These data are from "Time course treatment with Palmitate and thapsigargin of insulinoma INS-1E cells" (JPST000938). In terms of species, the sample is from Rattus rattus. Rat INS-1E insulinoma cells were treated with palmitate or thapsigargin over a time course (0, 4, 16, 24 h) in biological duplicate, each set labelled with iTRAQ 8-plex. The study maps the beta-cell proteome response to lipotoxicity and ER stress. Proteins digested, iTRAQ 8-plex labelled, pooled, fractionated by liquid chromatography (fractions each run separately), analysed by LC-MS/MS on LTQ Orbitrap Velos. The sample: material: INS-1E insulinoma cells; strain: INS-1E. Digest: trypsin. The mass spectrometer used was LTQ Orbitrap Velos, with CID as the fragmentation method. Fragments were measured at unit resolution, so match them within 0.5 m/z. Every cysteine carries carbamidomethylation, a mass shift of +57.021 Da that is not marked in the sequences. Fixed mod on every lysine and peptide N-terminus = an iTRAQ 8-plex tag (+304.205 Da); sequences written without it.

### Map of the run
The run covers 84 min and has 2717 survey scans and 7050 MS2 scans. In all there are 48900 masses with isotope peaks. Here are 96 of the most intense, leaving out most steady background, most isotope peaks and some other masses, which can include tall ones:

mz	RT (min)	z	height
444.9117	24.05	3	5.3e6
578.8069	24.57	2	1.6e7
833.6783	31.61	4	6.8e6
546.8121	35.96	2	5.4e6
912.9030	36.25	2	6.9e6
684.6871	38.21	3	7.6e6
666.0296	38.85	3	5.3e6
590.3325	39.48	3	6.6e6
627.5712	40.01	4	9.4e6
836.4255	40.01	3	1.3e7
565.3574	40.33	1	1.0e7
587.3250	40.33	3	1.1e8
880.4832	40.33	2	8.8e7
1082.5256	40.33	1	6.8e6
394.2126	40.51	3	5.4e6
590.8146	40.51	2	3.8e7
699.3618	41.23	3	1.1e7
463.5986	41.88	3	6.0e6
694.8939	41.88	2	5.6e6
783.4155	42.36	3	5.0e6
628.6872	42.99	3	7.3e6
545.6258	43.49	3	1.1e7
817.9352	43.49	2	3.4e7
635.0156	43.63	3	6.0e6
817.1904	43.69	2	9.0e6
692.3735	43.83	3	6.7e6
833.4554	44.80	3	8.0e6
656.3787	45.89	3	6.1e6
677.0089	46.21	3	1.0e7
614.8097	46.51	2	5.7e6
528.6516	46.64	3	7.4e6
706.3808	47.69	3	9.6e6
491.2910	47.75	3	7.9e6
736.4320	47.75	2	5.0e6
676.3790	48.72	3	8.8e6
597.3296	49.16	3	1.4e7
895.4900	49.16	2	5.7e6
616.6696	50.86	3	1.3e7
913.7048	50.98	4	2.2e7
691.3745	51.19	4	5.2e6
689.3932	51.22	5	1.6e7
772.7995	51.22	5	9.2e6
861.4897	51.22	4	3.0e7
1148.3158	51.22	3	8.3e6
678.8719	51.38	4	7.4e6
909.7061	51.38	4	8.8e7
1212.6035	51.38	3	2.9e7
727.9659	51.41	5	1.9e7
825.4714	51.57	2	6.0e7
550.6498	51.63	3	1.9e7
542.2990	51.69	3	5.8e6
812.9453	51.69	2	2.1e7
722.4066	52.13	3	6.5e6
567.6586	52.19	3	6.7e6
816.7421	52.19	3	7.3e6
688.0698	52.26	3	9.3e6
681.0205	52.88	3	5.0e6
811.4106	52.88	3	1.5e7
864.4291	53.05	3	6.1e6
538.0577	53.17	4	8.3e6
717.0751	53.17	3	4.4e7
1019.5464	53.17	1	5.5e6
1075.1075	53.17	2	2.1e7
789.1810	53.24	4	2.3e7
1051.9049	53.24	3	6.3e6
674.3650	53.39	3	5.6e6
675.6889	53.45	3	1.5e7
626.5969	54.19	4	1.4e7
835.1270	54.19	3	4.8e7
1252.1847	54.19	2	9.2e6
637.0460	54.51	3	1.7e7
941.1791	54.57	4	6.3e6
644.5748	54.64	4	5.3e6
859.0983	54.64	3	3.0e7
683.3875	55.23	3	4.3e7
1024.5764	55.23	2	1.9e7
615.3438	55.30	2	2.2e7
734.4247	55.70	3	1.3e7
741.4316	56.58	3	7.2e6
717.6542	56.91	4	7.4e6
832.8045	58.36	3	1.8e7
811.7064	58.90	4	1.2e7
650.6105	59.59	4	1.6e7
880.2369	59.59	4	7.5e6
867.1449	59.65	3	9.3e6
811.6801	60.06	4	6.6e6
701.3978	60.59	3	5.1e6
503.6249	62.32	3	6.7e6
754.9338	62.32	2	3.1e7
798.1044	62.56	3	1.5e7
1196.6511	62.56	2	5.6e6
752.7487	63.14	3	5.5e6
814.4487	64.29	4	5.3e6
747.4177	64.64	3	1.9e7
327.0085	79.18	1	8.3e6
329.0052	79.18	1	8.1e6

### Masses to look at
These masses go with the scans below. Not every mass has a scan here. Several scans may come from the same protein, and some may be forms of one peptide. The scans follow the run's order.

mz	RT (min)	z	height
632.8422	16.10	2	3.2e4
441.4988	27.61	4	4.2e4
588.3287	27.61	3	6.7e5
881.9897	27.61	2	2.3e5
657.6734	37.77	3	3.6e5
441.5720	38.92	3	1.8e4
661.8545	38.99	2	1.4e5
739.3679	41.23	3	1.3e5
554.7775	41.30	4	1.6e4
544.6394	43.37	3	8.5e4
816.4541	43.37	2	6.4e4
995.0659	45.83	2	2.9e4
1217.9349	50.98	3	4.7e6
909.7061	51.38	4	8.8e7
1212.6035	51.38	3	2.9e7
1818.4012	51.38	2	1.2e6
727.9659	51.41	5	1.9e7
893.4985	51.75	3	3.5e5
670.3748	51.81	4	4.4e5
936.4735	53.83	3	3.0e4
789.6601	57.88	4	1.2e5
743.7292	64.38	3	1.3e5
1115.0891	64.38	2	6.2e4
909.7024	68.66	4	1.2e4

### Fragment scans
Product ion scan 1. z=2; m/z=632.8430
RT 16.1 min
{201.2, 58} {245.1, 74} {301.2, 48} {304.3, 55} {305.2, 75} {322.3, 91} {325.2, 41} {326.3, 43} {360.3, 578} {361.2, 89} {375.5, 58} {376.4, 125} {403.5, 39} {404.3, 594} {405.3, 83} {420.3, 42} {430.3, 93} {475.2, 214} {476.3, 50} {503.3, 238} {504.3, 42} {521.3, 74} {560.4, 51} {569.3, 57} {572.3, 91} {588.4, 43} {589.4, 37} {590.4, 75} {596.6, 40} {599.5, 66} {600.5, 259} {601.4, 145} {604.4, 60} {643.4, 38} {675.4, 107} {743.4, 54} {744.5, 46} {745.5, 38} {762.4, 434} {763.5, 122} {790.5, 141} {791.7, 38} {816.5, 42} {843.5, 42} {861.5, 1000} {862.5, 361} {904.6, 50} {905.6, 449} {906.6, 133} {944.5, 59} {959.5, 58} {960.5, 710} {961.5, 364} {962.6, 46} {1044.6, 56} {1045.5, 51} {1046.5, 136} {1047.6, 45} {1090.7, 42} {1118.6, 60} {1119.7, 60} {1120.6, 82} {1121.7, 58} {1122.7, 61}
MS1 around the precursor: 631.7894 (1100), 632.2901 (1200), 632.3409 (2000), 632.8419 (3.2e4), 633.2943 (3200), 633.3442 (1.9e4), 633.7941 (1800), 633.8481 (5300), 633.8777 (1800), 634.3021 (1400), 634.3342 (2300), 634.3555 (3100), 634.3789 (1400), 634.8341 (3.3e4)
Labelled peaks: 360.3: y3 | 475.2: y4 | 604.4: y5 | 675.4: y6 | 762.4: y7 | 861.5: y8 | 404.3: b1 | 503.3: b2 | 590.4: b3 | 790.5: b5 | 905.6: b6 | 962.6: b7 | 1090.7: b8 | 843.5: y8-H2O | 572.3: b3-H2O | 643.4: b4-H2O | 944.5: b7-H2O | 376.4: a1 | 361.2: y3 isotope | 405.3: b1 isotope | 476.3: y4 isotope | 504.3: b2 isotope | 763.5: y7 isotope | 791.7: b5 isotope | 862.5: y8 isotope | 906.6: b6 isotope
Match: VVSAEDGQR
ID confidence: confident, 99%
From: GTP-binding protein Rab-3D (Rab3d, Q63942, Rattus norvegicus)

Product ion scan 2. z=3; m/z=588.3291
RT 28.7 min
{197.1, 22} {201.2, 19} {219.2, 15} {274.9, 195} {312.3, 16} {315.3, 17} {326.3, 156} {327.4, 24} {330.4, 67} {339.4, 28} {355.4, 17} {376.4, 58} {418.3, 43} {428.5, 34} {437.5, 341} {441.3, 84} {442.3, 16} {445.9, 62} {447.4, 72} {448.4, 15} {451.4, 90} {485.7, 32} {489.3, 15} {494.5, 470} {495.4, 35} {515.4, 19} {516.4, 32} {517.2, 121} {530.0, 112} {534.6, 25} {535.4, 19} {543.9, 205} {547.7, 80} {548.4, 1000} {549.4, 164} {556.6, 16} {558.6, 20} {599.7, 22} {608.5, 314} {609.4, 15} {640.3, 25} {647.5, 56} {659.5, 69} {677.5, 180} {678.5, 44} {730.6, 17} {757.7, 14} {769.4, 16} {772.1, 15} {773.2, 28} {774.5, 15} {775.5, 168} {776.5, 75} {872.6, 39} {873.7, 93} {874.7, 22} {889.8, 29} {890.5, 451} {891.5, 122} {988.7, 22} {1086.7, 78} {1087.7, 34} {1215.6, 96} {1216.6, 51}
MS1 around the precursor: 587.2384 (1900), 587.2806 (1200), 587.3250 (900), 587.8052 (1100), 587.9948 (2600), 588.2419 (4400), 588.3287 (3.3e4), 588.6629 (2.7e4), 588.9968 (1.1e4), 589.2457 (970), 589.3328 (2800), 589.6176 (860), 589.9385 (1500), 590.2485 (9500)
Labelled peaks: 451.4: y1 | 548.4: y2 | 274.9: y2 2+ | 677.5: y3 | 339.4: y3 2+ | 873.7: y5 | 437.5: y5 2+ | 988.7: y6 | 376.4: b1 | 447.4: b2 | 647.5: b4 | 775.5: b5 | 890.5: b6 | 445.9: b6 2+ | 494.5: b7 2+ | 1086.7: b8 | 543.9: b8 2+ | 1215.6: b9 | 608.5: b9 2+ | 428.5: y5-H2O 2+ | 872.6: b6-H2O | 448.4: b2 isotope | 549.4: y2 isotope | 678.5: y3 isotope | 874.7: y5 isotope | 891.5: b6 isotope | 1087.7: b8 isotope | 1216.6: b9 isotope
Match: AAEAQDPVEPK
ID confidence: confident, 99%
From: G/T mismatch-specific thymine DNA glycosylase (Tdg, A0A096MK32, Rattus norvegicus)

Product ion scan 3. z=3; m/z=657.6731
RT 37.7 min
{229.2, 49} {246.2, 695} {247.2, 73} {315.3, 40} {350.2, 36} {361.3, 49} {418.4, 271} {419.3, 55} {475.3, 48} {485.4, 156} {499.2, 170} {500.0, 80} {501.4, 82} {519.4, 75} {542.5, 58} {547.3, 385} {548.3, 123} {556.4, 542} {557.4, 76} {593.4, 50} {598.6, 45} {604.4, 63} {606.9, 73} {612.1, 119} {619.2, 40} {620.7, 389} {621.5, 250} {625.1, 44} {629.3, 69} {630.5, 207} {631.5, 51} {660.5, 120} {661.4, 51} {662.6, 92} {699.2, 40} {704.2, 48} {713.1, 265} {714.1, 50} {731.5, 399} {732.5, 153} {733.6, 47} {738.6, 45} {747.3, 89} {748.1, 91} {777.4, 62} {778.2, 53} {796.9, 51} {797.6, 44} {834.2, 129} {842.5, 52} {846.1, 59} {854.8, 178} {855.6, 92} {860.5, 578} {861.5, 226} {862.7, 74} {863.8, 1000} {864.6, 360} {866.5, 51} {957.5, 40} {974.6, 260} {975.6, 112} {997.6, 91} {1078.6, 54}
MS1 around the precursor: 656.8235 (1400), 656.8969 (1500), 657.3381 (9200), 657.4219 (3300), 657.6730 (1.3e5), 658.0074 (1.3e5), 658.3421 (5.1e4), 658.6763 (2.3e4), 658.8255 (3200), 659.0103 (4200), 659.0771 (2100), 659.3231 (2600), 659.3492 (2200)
Labelled peaks: 246.2: y2 | 361.3: y3 | 547.3: y5 | 660.5: y6 | 731.5: y7 | 974.6: y9 | 662.6: y12 2+ | 485.4: y13 3+ | 777.4: y14 2+ | 418.4: b1 | 519.4: b2 | 997.6: b6 | 499.2: b6 2+ | 620.7: b8 2+ | 713.1: b10 2+ | 863.8: b13 2+ | 229.2: y2-NH3 | 957.5: y9-NH3 | 501.4: b2-H2O | 630.5: b3-H2O | 612.1: b8-H2O 2+ | 556.4: y10 2+ or b7 2+ | 860.5: y8 or b5 | 419.3: b1 isotope | 548.3: y5 isotope | 631.5: b3-H2O isotope | 661.4: y6 isotope | 732.5: y7 isotope | 975.6: y9 isotope
Match: LTEPDHNEALSVDAR
ID confidence: confident, 99%
From: DNA topoisomerase (Top3b, D4A9Z2, Rattus norvegicus)

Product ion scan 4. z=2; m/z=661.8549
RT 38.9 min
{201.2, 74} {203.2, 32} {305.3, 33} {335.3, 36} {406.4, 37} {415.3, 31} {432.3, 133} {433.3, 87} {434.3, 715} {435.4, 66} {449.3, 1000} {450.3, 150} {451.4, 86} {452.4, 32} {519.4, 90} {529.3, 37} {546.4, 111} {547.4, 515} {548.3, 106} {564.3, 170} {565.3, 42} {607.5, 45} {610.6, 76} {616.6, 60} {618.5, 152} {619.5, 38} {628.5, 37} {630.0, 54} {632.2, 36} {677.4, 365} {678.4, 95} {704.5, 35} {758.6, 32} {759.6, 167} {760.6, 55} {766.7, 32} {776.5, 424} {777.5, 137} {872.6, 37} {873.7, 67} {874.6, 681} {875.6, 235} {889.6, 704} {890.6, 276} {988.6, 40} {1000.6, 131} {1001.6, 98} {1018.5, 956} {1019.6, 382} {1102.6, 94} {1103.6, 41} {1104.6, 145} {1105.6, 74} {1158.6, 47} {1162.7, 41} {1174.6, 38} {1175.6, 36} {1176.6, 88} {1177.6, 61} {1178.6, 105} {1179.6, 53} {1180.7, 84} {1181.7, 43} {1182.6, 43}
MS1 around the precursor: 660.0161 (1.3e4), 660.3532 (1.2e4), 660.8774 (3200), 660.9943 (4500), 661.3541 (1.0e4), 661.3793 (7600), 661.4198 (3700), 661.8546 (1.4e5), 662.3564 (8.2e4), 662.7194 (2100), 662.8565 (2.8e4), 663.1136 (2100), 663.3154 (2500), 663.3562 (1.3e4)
Labelled peaks: 335.3: y2 | 449.3: y3 | 564.3: y4 | 677.4: y5 | 776.5: y6 | 889.6: y7 | 434.3: b1 | 547.4: b2 | 759.6: b4 | 874.6: b5 | 988.6: b6 | 432.3: y3-NH3 | 546.4: y4-H2O | 758.6: y6-H2O | 529.3: b2-H2O | 628.5: b3-H2O | 406.4: a1 | 519.4: a2 | 618.5: a3 | 435.4: b1 isotope | 450.3: y3 isotope | 548.3: b2 isotope | 565.3: y4 isotope | 678.4: y5 isotope | 760.6: b4 isotope | 777.5: y6 isotope | 875.6: b5 isotope | 890.6: y7 isotope
Match: ELVLDNCR
ID confidence: confident, 99%
From: Acidic leucine-rich nuclear phosphoprotein 32 family member A (Anp32a, P49911, Rattus norvegicus)

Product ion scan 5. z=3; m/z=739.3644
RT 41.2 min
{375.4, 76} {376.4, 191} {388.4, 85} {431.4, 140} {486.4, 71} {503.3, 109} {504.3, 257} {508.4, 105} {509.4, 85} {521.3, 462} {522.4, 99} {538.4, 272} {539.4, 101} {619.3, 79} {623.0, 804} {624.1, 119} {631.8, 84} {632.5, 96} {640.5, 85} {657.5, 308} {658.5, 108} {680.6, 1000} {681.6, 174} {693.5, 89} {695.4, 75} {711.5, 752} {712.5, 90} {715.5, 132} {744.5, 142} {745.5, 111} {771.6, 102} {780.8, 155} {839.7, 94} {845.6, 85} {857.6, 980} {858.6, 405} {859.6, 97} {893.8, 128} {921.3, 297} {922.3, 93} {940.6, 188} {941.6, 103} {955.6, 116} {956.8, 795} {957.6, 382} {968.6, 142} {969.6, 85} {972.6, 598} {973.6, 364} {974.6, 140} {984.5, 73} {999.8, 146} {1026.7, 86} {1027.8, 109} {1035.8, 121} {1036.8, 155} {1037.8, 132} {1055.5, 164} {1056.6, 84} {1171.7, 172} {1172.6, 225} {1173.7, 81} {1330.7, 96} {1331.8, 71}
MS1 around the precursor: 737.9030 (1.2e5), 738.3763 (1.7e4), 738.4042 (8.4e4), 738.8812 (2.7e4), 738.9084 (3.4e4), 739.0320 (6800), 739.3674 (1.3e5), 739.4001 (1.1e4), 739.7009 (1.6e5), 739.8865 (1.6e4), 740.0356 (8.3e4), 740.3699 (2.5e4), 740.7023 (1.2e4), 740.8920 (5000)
Labelled peaks: 431.4: y3 | 657.5: y5 | 744.5: y6 | 857.6: y7 | 972.6: y8 | 839.7: y14 2+ | 921.3: y15 2+ | 376.4: b1 | 640.5: b3 | 623.0: b8 2+ | 680.6: b9 2+ | 893.8: b13 2+ | 771.6: b11-H2O 2+ | 658.5: y5 isotope | 858.6: y7 isotope | 973.6: y8 isotope
Match: AYTGREFDDLSPEQQR
ID confidence: confident, 99%
From: Sarcoplasmic/endoplasmic reticulum calcium ATPase 3 (Atp2a3, P18596, Rattus norvegicus)

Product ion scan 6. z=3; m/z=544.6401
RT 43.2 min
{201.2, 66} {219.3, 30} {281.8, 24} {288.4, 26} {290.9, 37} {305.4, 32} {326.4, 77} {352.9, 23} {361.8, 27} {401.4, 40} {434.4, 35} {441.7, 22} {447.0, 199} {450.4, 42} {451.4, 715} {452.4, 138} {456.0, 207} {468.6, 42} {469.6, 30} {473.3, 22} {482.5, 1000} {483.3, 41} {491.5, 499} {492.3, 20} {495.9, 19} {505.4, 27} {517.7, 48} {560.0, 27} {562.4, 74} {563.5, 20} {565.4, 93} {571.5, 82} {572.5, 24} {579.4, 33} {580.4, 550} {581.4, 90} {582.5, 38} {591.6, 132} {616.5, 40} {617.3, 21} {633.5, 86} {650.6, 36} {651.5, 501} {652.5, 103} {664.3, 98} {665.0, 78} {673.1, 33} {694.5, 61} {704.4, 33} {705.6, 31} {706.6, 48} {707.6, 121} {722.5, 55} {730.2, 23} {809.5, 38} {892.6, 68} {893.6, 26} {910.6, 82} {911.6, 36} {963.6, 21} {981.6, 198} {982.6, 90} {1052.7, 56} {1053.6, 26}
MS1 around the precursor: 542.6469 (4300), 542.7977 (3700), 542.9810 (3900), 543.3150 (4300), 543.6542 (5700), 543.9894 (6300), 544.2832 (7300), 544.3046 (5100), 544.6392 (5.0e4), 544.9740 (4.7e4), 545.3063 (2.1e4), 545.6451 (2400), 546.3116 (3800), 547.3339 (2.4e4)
Labelled peaks: 451.4: y1 | 580.4: y2 | 651.5: y3 | 722.5: y4 | 361.8: y4 2+ | 565.4: b2 | 694.5: b3 | 809.5: b4 | 910.6: b5 | 456.0: b5 2+ | 981.6: b6 | 491.5: b6 2+ | 1052.7: b7 | 591.6: b8 2+ | 434.4: y1-NH3 | 562.4: y2-H2O | 633.5: y3-H2O | 892.6: b5-H2O | 447.0: b5-H2O 2+ | 963.6: b6-H2O | 482.5: b6-H2O 2+ | 563.5: y2-H2O isotope | 581.4: y2 isotope | 652.5: y3 isotope | 893.6: b5-H2O isotope | 911.6: b5 isotope | 982.6: b6 isotope | 1053.6: b7 isotope
Match: FIEDTAAEK
ID confidence: confident, 99%
From: Aminoacylase-1A (Acy1a, Q6AYS7, Rattus norvegicus)

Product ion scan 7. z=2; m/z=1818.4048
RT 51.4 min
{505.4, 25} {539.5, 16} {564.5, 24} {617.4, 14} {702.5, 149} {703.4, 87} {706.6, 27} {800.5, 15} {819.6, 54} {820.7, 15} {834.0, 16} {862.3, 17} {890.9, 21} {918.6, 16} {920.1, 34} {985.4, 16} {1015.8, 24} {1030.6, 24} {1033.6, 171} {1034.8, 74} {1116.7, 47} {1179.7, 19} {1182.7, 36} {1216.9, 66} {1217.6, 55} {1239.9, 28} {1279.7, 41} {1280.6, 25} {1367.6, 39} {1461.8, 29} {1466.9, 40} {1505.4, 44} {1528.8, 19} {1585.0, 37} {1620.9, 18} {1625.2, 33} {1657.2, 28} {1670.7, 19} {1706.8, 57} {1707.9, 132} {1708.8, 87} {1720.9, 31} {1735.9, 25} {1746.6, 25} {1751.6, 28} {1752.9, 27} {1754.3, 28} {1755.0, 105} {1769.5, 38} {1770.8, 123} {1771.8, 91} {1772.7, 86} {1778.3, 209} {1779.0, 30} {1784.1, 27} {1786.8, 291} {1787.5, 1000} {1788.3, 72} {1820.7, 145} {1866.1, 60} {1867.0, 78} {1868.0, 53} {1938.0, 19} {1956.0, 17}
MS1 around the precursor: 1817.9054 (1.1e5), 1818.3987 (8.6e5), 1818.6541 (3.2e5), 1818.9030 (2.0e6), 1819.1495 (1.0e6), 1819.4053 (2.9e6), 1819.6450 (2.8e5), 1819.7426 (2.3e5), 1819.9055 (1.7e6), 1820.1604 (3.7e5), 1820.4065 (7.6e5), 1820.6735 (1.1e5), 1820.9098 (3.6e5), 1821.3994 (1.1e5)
Labelled peaks: 702.5: y6 | 1770.8: y15 | 564.5: b3 | 706.6: b5 | 819.6: b6 | 918.6: b7 | 1033.6: b8 | 1279.7: b10 | 1866.1: b13 | 800.5: y7-NH3 | 1752.9: y15-H2O | 617.4: b4-H2O | 703.4: y6 isotope | 820.7: b6 isotope | 1280.6: b10 isotope | 1771.8: y15 isotope | 1867.0: b13 isotope
Match: SGDAAIVDM[+15.9949]VPGKPM[+15.9949]CVESFSDYPPLGR
ID confidence: probable, 90%
From: Elongation factor 1-alpha 1 (Eef1a1, P62630, Rattus norvegicus)

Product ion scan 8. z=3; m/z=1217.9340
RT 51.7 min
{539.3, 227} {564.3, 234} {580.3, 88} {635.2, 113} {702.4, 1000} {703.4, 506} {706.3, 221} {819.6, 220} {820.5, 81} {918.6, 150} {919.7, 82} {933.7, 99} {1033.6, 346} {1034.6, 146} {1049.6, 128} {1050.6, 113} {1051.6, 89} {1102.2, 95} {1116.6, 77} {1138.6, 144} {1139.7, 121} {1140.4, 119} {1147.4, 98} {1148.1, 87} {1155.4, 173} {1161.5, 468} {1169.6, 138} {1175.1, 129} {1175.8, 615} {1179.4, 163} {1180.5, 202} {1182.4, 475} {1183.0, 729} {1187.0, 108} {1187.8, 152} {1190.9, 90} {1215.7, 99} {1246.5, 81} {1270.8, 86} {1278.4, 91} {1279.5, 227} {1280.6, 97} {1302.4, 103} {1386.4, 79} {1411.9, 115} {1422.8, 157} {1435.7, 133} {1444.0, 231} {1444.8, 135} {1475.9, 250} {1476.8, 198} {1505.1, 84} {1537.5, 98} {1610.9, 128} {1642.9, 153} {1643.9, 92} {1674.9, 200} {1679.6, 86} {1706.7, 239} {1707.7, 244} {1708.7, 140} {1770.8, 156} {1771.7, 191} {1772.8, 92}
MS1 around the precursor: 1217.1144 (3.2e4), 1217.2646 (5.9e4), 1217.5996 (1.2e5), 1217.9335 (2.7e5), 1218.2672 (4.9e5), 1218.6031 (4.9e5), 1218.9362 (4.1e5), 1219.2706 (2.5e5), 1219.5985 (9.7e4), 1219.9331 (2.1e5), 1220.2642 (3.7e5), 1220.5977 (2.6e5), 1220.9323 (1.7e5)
Labelled peaks: 539.3: y5 | 702.4: y6 | 1187.0: y18 2+ | 564.3: b3 | 635.2: b4 | 706.3: b5 | 819.6: b6 | 918.6: b7 | 1033.6: b8 | 1180.5: b9 | 1279.5: b10 | 933.7: b13 2+ | 1475.9: b22 2+ | 1138.6: y10 or y17 2+ | 703.4: y6 isotope | 820.5: b6 isotope | 919.7: b7 isotope | 1034.6: b8 isotope | 1280.6: b10 isotope
Match: SGDAAIVDM[+15.9949]VPGKPM[+31.9898]CVESFSDYPPLGR
ID confidence: possible, 40%
Alternative assignments: something else [possible, 60%]
From: Elongation factor 1-alpha 1 (Eef1a1, P62630, Rattus norvegicus), if the peptide is right

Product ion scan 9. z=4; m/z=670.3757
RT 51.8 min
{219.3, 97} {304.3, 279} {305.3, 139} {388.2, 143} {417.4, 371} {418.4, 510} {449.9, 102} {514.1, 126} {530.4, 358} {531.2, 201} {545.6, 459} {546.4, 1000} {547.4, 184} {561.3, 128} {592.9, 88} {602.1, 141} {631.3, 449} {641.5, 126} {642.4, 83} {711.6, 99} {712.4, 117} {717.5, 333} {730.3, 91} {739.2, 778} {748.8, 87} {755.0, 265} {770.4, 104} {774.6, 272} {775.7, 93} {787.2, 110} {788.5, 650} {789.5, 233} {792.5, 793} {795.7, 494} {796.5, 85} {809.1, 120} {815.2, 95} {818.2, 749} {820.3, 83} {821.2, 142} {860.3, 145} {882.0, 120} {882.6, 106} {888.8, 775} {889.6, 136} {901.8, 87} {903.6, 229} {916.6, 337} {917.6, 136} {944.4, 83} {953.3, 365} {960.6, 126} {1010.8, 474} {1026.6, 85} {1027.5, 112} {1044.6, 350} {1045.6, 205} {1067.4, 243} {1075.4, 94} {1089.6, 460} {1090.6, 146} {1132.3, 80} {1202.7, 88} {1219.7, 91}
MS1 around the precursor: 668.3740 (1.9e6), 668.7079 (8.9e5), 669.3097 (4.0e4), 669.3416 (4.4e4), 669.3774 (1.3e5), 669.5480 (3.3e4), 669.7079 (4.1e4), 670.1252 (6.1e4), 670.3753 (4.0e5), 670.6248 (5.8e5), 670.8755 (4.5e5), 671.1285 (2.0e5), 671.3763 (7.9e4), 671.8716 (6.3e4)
Labelled peaks: 304.3: y2 | 417.4: y3 | 530.4: y4 | 788.5: y6 | 916.6: y7 | 1044.6: y8 | 739.2: y9 2+ | 795.7: y10 2+ | 860.3: y11 2+ | 888.8: y12 2+ | 953.3: y13 2+ | 1067.4: y15 2+ | 418.4: b1 | 546.4: b2 | 774.6: b4 | 903.6: b5 | 960.6: b6 | 1089.6: b7 | 1202.7: b8 | 602.1: b8 2+ | 818.2: b9 2+ | 882.0: b10 2+ | 1075.4: b13 2+ | 1026.6: y8-H2O | 1027.5: y8-NH3 | 809.1: b9-H2O 2+ | 592.9: b8-H2O 2+ or y12 3+ | 641.5: b3-H2O or y5-H2O | 1010.8: y14 2+ or b12 2+ | 547.4: b2 isotope | 775.7: b4 isotope | 789.5: y6 isotope | 917.6: y7 isotope | 1045.6: y8 isotope | 1090.6: b7 isotope
Match: LQLDEGELKQQEELIER
ID confidence: confident, 99%
From: Polypeptide N-acetylgalactosaminyltransferase (Galnt4, Q3KR95, Rattus norvegicus)

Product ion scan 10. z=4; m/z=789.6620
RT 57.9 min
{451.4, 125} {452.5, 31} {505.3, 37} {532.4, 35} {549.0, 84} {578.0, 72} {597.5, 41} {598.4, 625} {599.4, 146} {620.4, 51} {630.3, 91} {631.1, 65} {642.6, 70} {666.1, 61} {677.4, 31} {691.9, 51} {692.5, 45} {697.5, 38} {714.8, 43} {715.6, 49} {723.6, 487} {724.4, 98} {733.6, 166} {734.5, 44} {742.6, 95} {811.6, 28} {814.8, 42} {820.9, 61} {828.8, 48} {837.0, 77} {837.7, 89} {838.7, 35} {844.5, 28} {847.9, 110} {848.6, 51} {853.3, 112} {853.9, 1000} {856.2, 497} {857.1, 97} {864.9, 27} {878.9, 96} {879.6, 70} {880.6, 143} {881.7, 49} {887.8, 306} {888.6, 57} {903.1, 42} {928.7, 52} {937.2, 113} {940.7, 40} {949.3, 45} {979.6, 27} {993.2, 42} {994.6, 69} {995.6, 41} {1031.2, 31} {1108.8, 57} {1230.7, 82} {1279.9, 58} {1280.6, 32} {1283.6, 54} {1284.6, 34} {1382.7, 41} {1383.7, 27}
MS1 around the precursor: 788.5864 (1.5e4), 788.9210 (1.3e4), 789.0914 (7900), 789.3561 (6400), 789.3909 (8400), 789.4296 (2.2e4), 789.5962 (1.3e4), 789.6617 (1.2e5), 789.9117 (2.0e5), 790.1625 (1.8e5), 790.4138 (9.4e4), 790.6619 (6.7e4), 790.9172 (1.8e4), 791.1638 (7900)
Labelled peaks: 451.4: y1 | 598.4: y2 | 697.5: y3 | 811.6: y4 | 940.7: y5 | 549.0: y6 2+ | 630.3: y7 2+ | 723.6: y9 2+ | 837.0: y11 2+ | 887.8: y12 2+ | 937.2: y13 2+ | 505.3: b2 | 620.4: b3 | 880.6: b5 | 994.6: b6 | 1283.6: b8 | 1382.7: b9 | 742.6: b10 2+ | 856.2: b12 2+ | 1108.8: b16 2+ | 1279.9: b19 2+ | 733.6: b4 or b10-H2O 2+ | 452.5: y1 isotope | 599.4: y2 isotope | 881.7: b5 isotope | 995.6: b6 isotope | 1284.6: b8 isotope | 1383.7: b9 isotope
Match: SLDLFNCEVTNLN[+0.9840]AYRENVFK
ID confidence: likely, 75%
Alternative assignments: SLDLFNCEVTN[+0.9840]LNAYRENVFK [unlikely, 15%]
Too few site-determining ions to place the modification firmly.
From: Acidic leucine-rich nuclear phosphoprotein 32 family member A (Anp32a, P49911, Rattus norvegicus)

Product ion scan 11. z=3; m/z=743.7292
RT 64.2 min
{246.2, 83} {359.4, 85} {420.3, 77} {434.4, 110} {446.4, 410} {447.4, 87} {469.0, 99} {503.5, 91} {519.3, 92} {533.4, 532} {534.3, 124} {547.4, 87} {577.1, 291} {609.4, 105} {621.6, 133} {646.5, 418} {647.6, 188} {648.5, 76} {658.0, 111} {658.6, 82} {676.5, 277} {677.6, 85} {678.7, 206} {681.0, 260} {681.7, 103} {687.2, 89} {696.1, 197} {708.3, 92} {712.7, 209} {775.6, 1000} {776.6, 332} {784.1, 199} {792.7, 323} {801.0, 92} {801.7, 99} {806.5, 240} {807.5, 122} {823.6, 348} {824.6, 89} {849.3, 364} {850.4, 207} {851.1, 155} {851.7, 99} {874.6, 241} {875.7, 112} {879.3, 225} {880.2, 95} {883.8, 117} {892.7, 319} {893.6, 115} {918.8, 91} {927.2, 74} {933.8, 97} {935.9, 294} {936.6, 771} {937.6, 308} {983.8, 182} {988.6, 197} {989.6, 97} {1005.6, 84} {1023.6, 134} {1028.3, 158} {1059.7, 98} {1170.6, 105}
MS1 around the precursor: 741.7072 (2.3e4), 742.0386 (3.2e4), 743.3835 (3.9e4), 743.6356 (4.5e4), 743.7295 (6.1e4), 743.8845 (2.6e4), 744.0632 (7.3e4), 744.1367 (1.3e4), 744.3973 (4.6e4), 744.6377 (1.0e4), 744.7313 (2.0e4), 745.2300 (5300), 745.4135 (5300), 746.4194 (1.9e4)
Labelled peaks: 246.2: y2 | 359.4: y3 | 446.4: y4 | 533.4: y5 | 646.5: y6 | 775.6: y7 | 874.6: y8 | 988.6: y9 | 1059.7: y10 | 434.4: b1 | 547.4: b2 | 676.5: b3 | 823.6: b4 | 936.6: b5 | 1023.6: b6 | 621.6: b8 2+ | 678.7: b9 2+ | 792.7: b11 2+ | 849.3: b12 2+ | 892.7: b13 2+ | 1028.3: b16 2+ | 927.2: b14-H2O 2+ | 983.8: b15-H2O 2+ | 447.4: y4 isotope | 534.3: y5 isotope | 677.6: b3 isotope | 776.6: y7 isotope | 824.6: b4 isotope | 875.7: y8 isotope | 937.6: b5 isotope | 989.6: y9 isotope
Match: ELEFLSM[+15.9949]ANVELSSLAR
ID confidence: confident, 99%
From: Acidic leucine-rich nuclear phosphoprotein 32 family member E (Anp32e, Q5XIE0, Rattus norvegicus)

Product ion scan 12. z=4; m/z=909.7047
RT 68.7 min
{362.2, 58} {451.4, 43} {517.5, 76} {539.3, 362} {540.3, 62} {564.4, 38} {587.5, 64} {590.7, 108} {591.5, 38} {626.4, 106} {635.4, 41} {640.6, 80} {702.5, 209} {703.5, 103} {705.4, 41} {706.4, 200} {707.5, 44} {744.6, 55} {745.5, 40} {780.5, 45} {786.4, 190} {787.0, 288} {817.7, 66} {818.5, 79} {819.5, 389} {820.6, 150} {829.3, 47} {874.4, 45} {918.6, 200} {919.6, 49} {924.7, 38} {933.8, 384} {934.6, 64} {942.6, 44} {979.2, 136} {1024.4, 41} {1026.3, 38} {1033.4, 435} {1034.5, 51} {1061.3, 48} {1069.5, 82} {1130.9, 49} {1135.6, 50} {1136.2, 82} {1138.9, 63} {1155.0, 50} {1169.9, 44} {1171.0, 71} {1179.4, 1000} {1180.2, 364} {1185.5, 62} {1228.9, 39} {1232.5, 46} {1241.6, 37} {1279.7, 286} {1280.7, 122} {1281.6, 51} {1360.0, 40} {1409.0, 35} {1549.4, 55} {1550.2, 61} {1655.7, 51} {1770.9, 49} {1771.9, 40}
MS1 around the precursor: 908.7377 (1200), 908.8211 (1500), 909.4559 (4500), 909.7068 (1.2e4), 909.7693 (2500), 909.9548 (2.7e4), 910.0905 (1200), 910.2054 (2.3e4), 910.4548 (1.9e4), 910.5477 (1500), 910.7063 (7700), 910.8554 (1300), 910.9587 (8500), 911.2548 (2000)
The same neutral mass as scan 7, in a different charge state, but 17 min later. Shared peaks include scan 7's b3, b5, b6, b7, b10, y6 and y15.
Labelled peaks: 539.3: y5 | 702.5: y6 | 1770.9: y15 | 1179.4: y18 2+ | 786.4: y18 3+ | 1228.9: y19 2+ | 1360.0: y21 2+ | 564.4: b3 | 635.4: b4 | 706.4: b5 | 819.5: b6 | 918.6: b7 | 1279.7: b10 | 933.8: b13 2+ | 1135.6: b16 2+ | 1549.4: b23 2+ | 540.3: y5 isotope | 703.5: y6 isotope | 707.5: b5 isotope | 820.6: b6 isotope | 919.6: b7 isotope | 1280.7: b10 isotope | 1771.9: y15 isotope
Match: SGDAAIVDM[+15.9949]VPGKPM[+15.9949]CVESFSDYPPLGR
ID confidence: confident, 99%
From: Elongation factor 1-alpha 1 (Eef1a1, P62630, Rattus norvegicus)

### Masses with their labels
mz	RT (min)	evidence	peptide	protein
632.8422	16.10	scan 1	VVSAEDGQR	Rab3d
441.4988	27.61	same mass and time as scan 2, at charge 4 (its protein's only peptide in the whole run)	AAEAQDPVEPK	Tdg (rests on one peptide)
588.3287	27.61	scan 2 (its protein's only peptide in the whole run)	AAEAQDPVEPK	Tdg (rests on one peptide)
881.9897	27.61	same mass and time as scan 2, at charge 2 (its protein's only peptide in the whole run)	AAEAQDPVEPK	Tdg (rests on one peptide)
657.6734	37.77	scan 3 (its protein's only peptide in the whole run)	LTEPDHNEALSVDAR	Top3b (rests on one peptide)
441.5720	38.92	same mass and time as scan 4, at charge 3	ELVLDNCR	Anp32a
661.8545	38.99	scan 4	ELVLDNCR	Anp32a
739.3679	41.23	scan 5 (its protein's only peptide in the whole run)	AYTGREFDDLSPEQQR	Atp2a3 (rests on one peptide)
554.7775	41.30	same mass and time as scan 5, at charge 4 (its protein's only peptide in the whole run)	AYTGREFDDLSPEQQR	Atp2a3 (rests on one peptide)
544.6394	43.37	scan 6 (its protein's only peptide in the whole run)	FIEDTAAEK	Acy1a (rests on one peptide)
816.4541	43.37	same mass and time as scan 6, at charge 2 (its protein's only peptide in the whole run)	FIEDTAAEK	Acy1a (rests on one peptide)
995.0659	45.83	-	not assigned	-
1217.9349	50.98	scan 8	SGDAAIVDM[+15.9949]VPGKPM[+31.9898]CVESFSDYPPLGR (only a guess)	Eef1a1, if the peptide is right
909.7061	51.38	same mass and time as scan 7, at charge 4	SGDAAIVDM[+15.9949]VPGKPM[+15.9949]CVESFSDYPPLGR	Eef1a1
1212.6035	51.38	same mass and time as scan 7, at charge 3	SGDAAIVDM[+15.9949]VPGKPM[+15.9949]CVESFSDYPPLGR	Eef1a1
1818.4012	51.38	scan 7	SGDAAIVDM[+15.9949]VPGKPM[+15.9949]CVESFSDYPPLGR	Eef1a1
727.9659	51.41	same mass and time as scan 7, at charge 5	SGDAAIVDM[+15.9949]VPGKPM[+15.9949]CVESFSDYPPLGR	Eef1a1
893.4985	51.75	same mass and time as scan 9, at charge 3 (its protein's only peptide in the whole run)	LQLDEGELKQQEELIER	Galnt4 (rests on one peptide)
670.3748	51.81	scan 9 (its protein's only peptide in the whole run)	LQLDEGELKQQEELIER	Galnt4 (rests on one peptide)
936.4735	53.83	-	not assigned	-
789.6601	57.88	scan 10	SLDLFNCEVTNLN[+0.9840]AYRENVFK (site uncertain)	Anp32a
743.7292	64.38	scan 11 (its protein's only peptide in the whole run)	ELEFLSM[+15.9949]ANVELSSLAR	Anp32e (rests on one peptide)
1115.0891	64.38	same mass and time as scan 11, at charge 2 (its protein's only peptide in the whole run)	ELEFLSM[+15.9949]ANVELSSLAR	Anp32e (rests on one peptide)
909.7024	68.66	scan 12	SGDAAIVDM[+15.9949]VPGKPM[+15.9949]CVESFSDYPPLGR	Eef1a1

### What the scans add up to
- Scans 4 and 10: 2 peptides of Acidic leucine-rich nuclear phosphoprotein 32 family member A (Anp32a, P49911, Rattus norvegicus). These scans cover residues 21-28 and 117-137 of its 247 residues.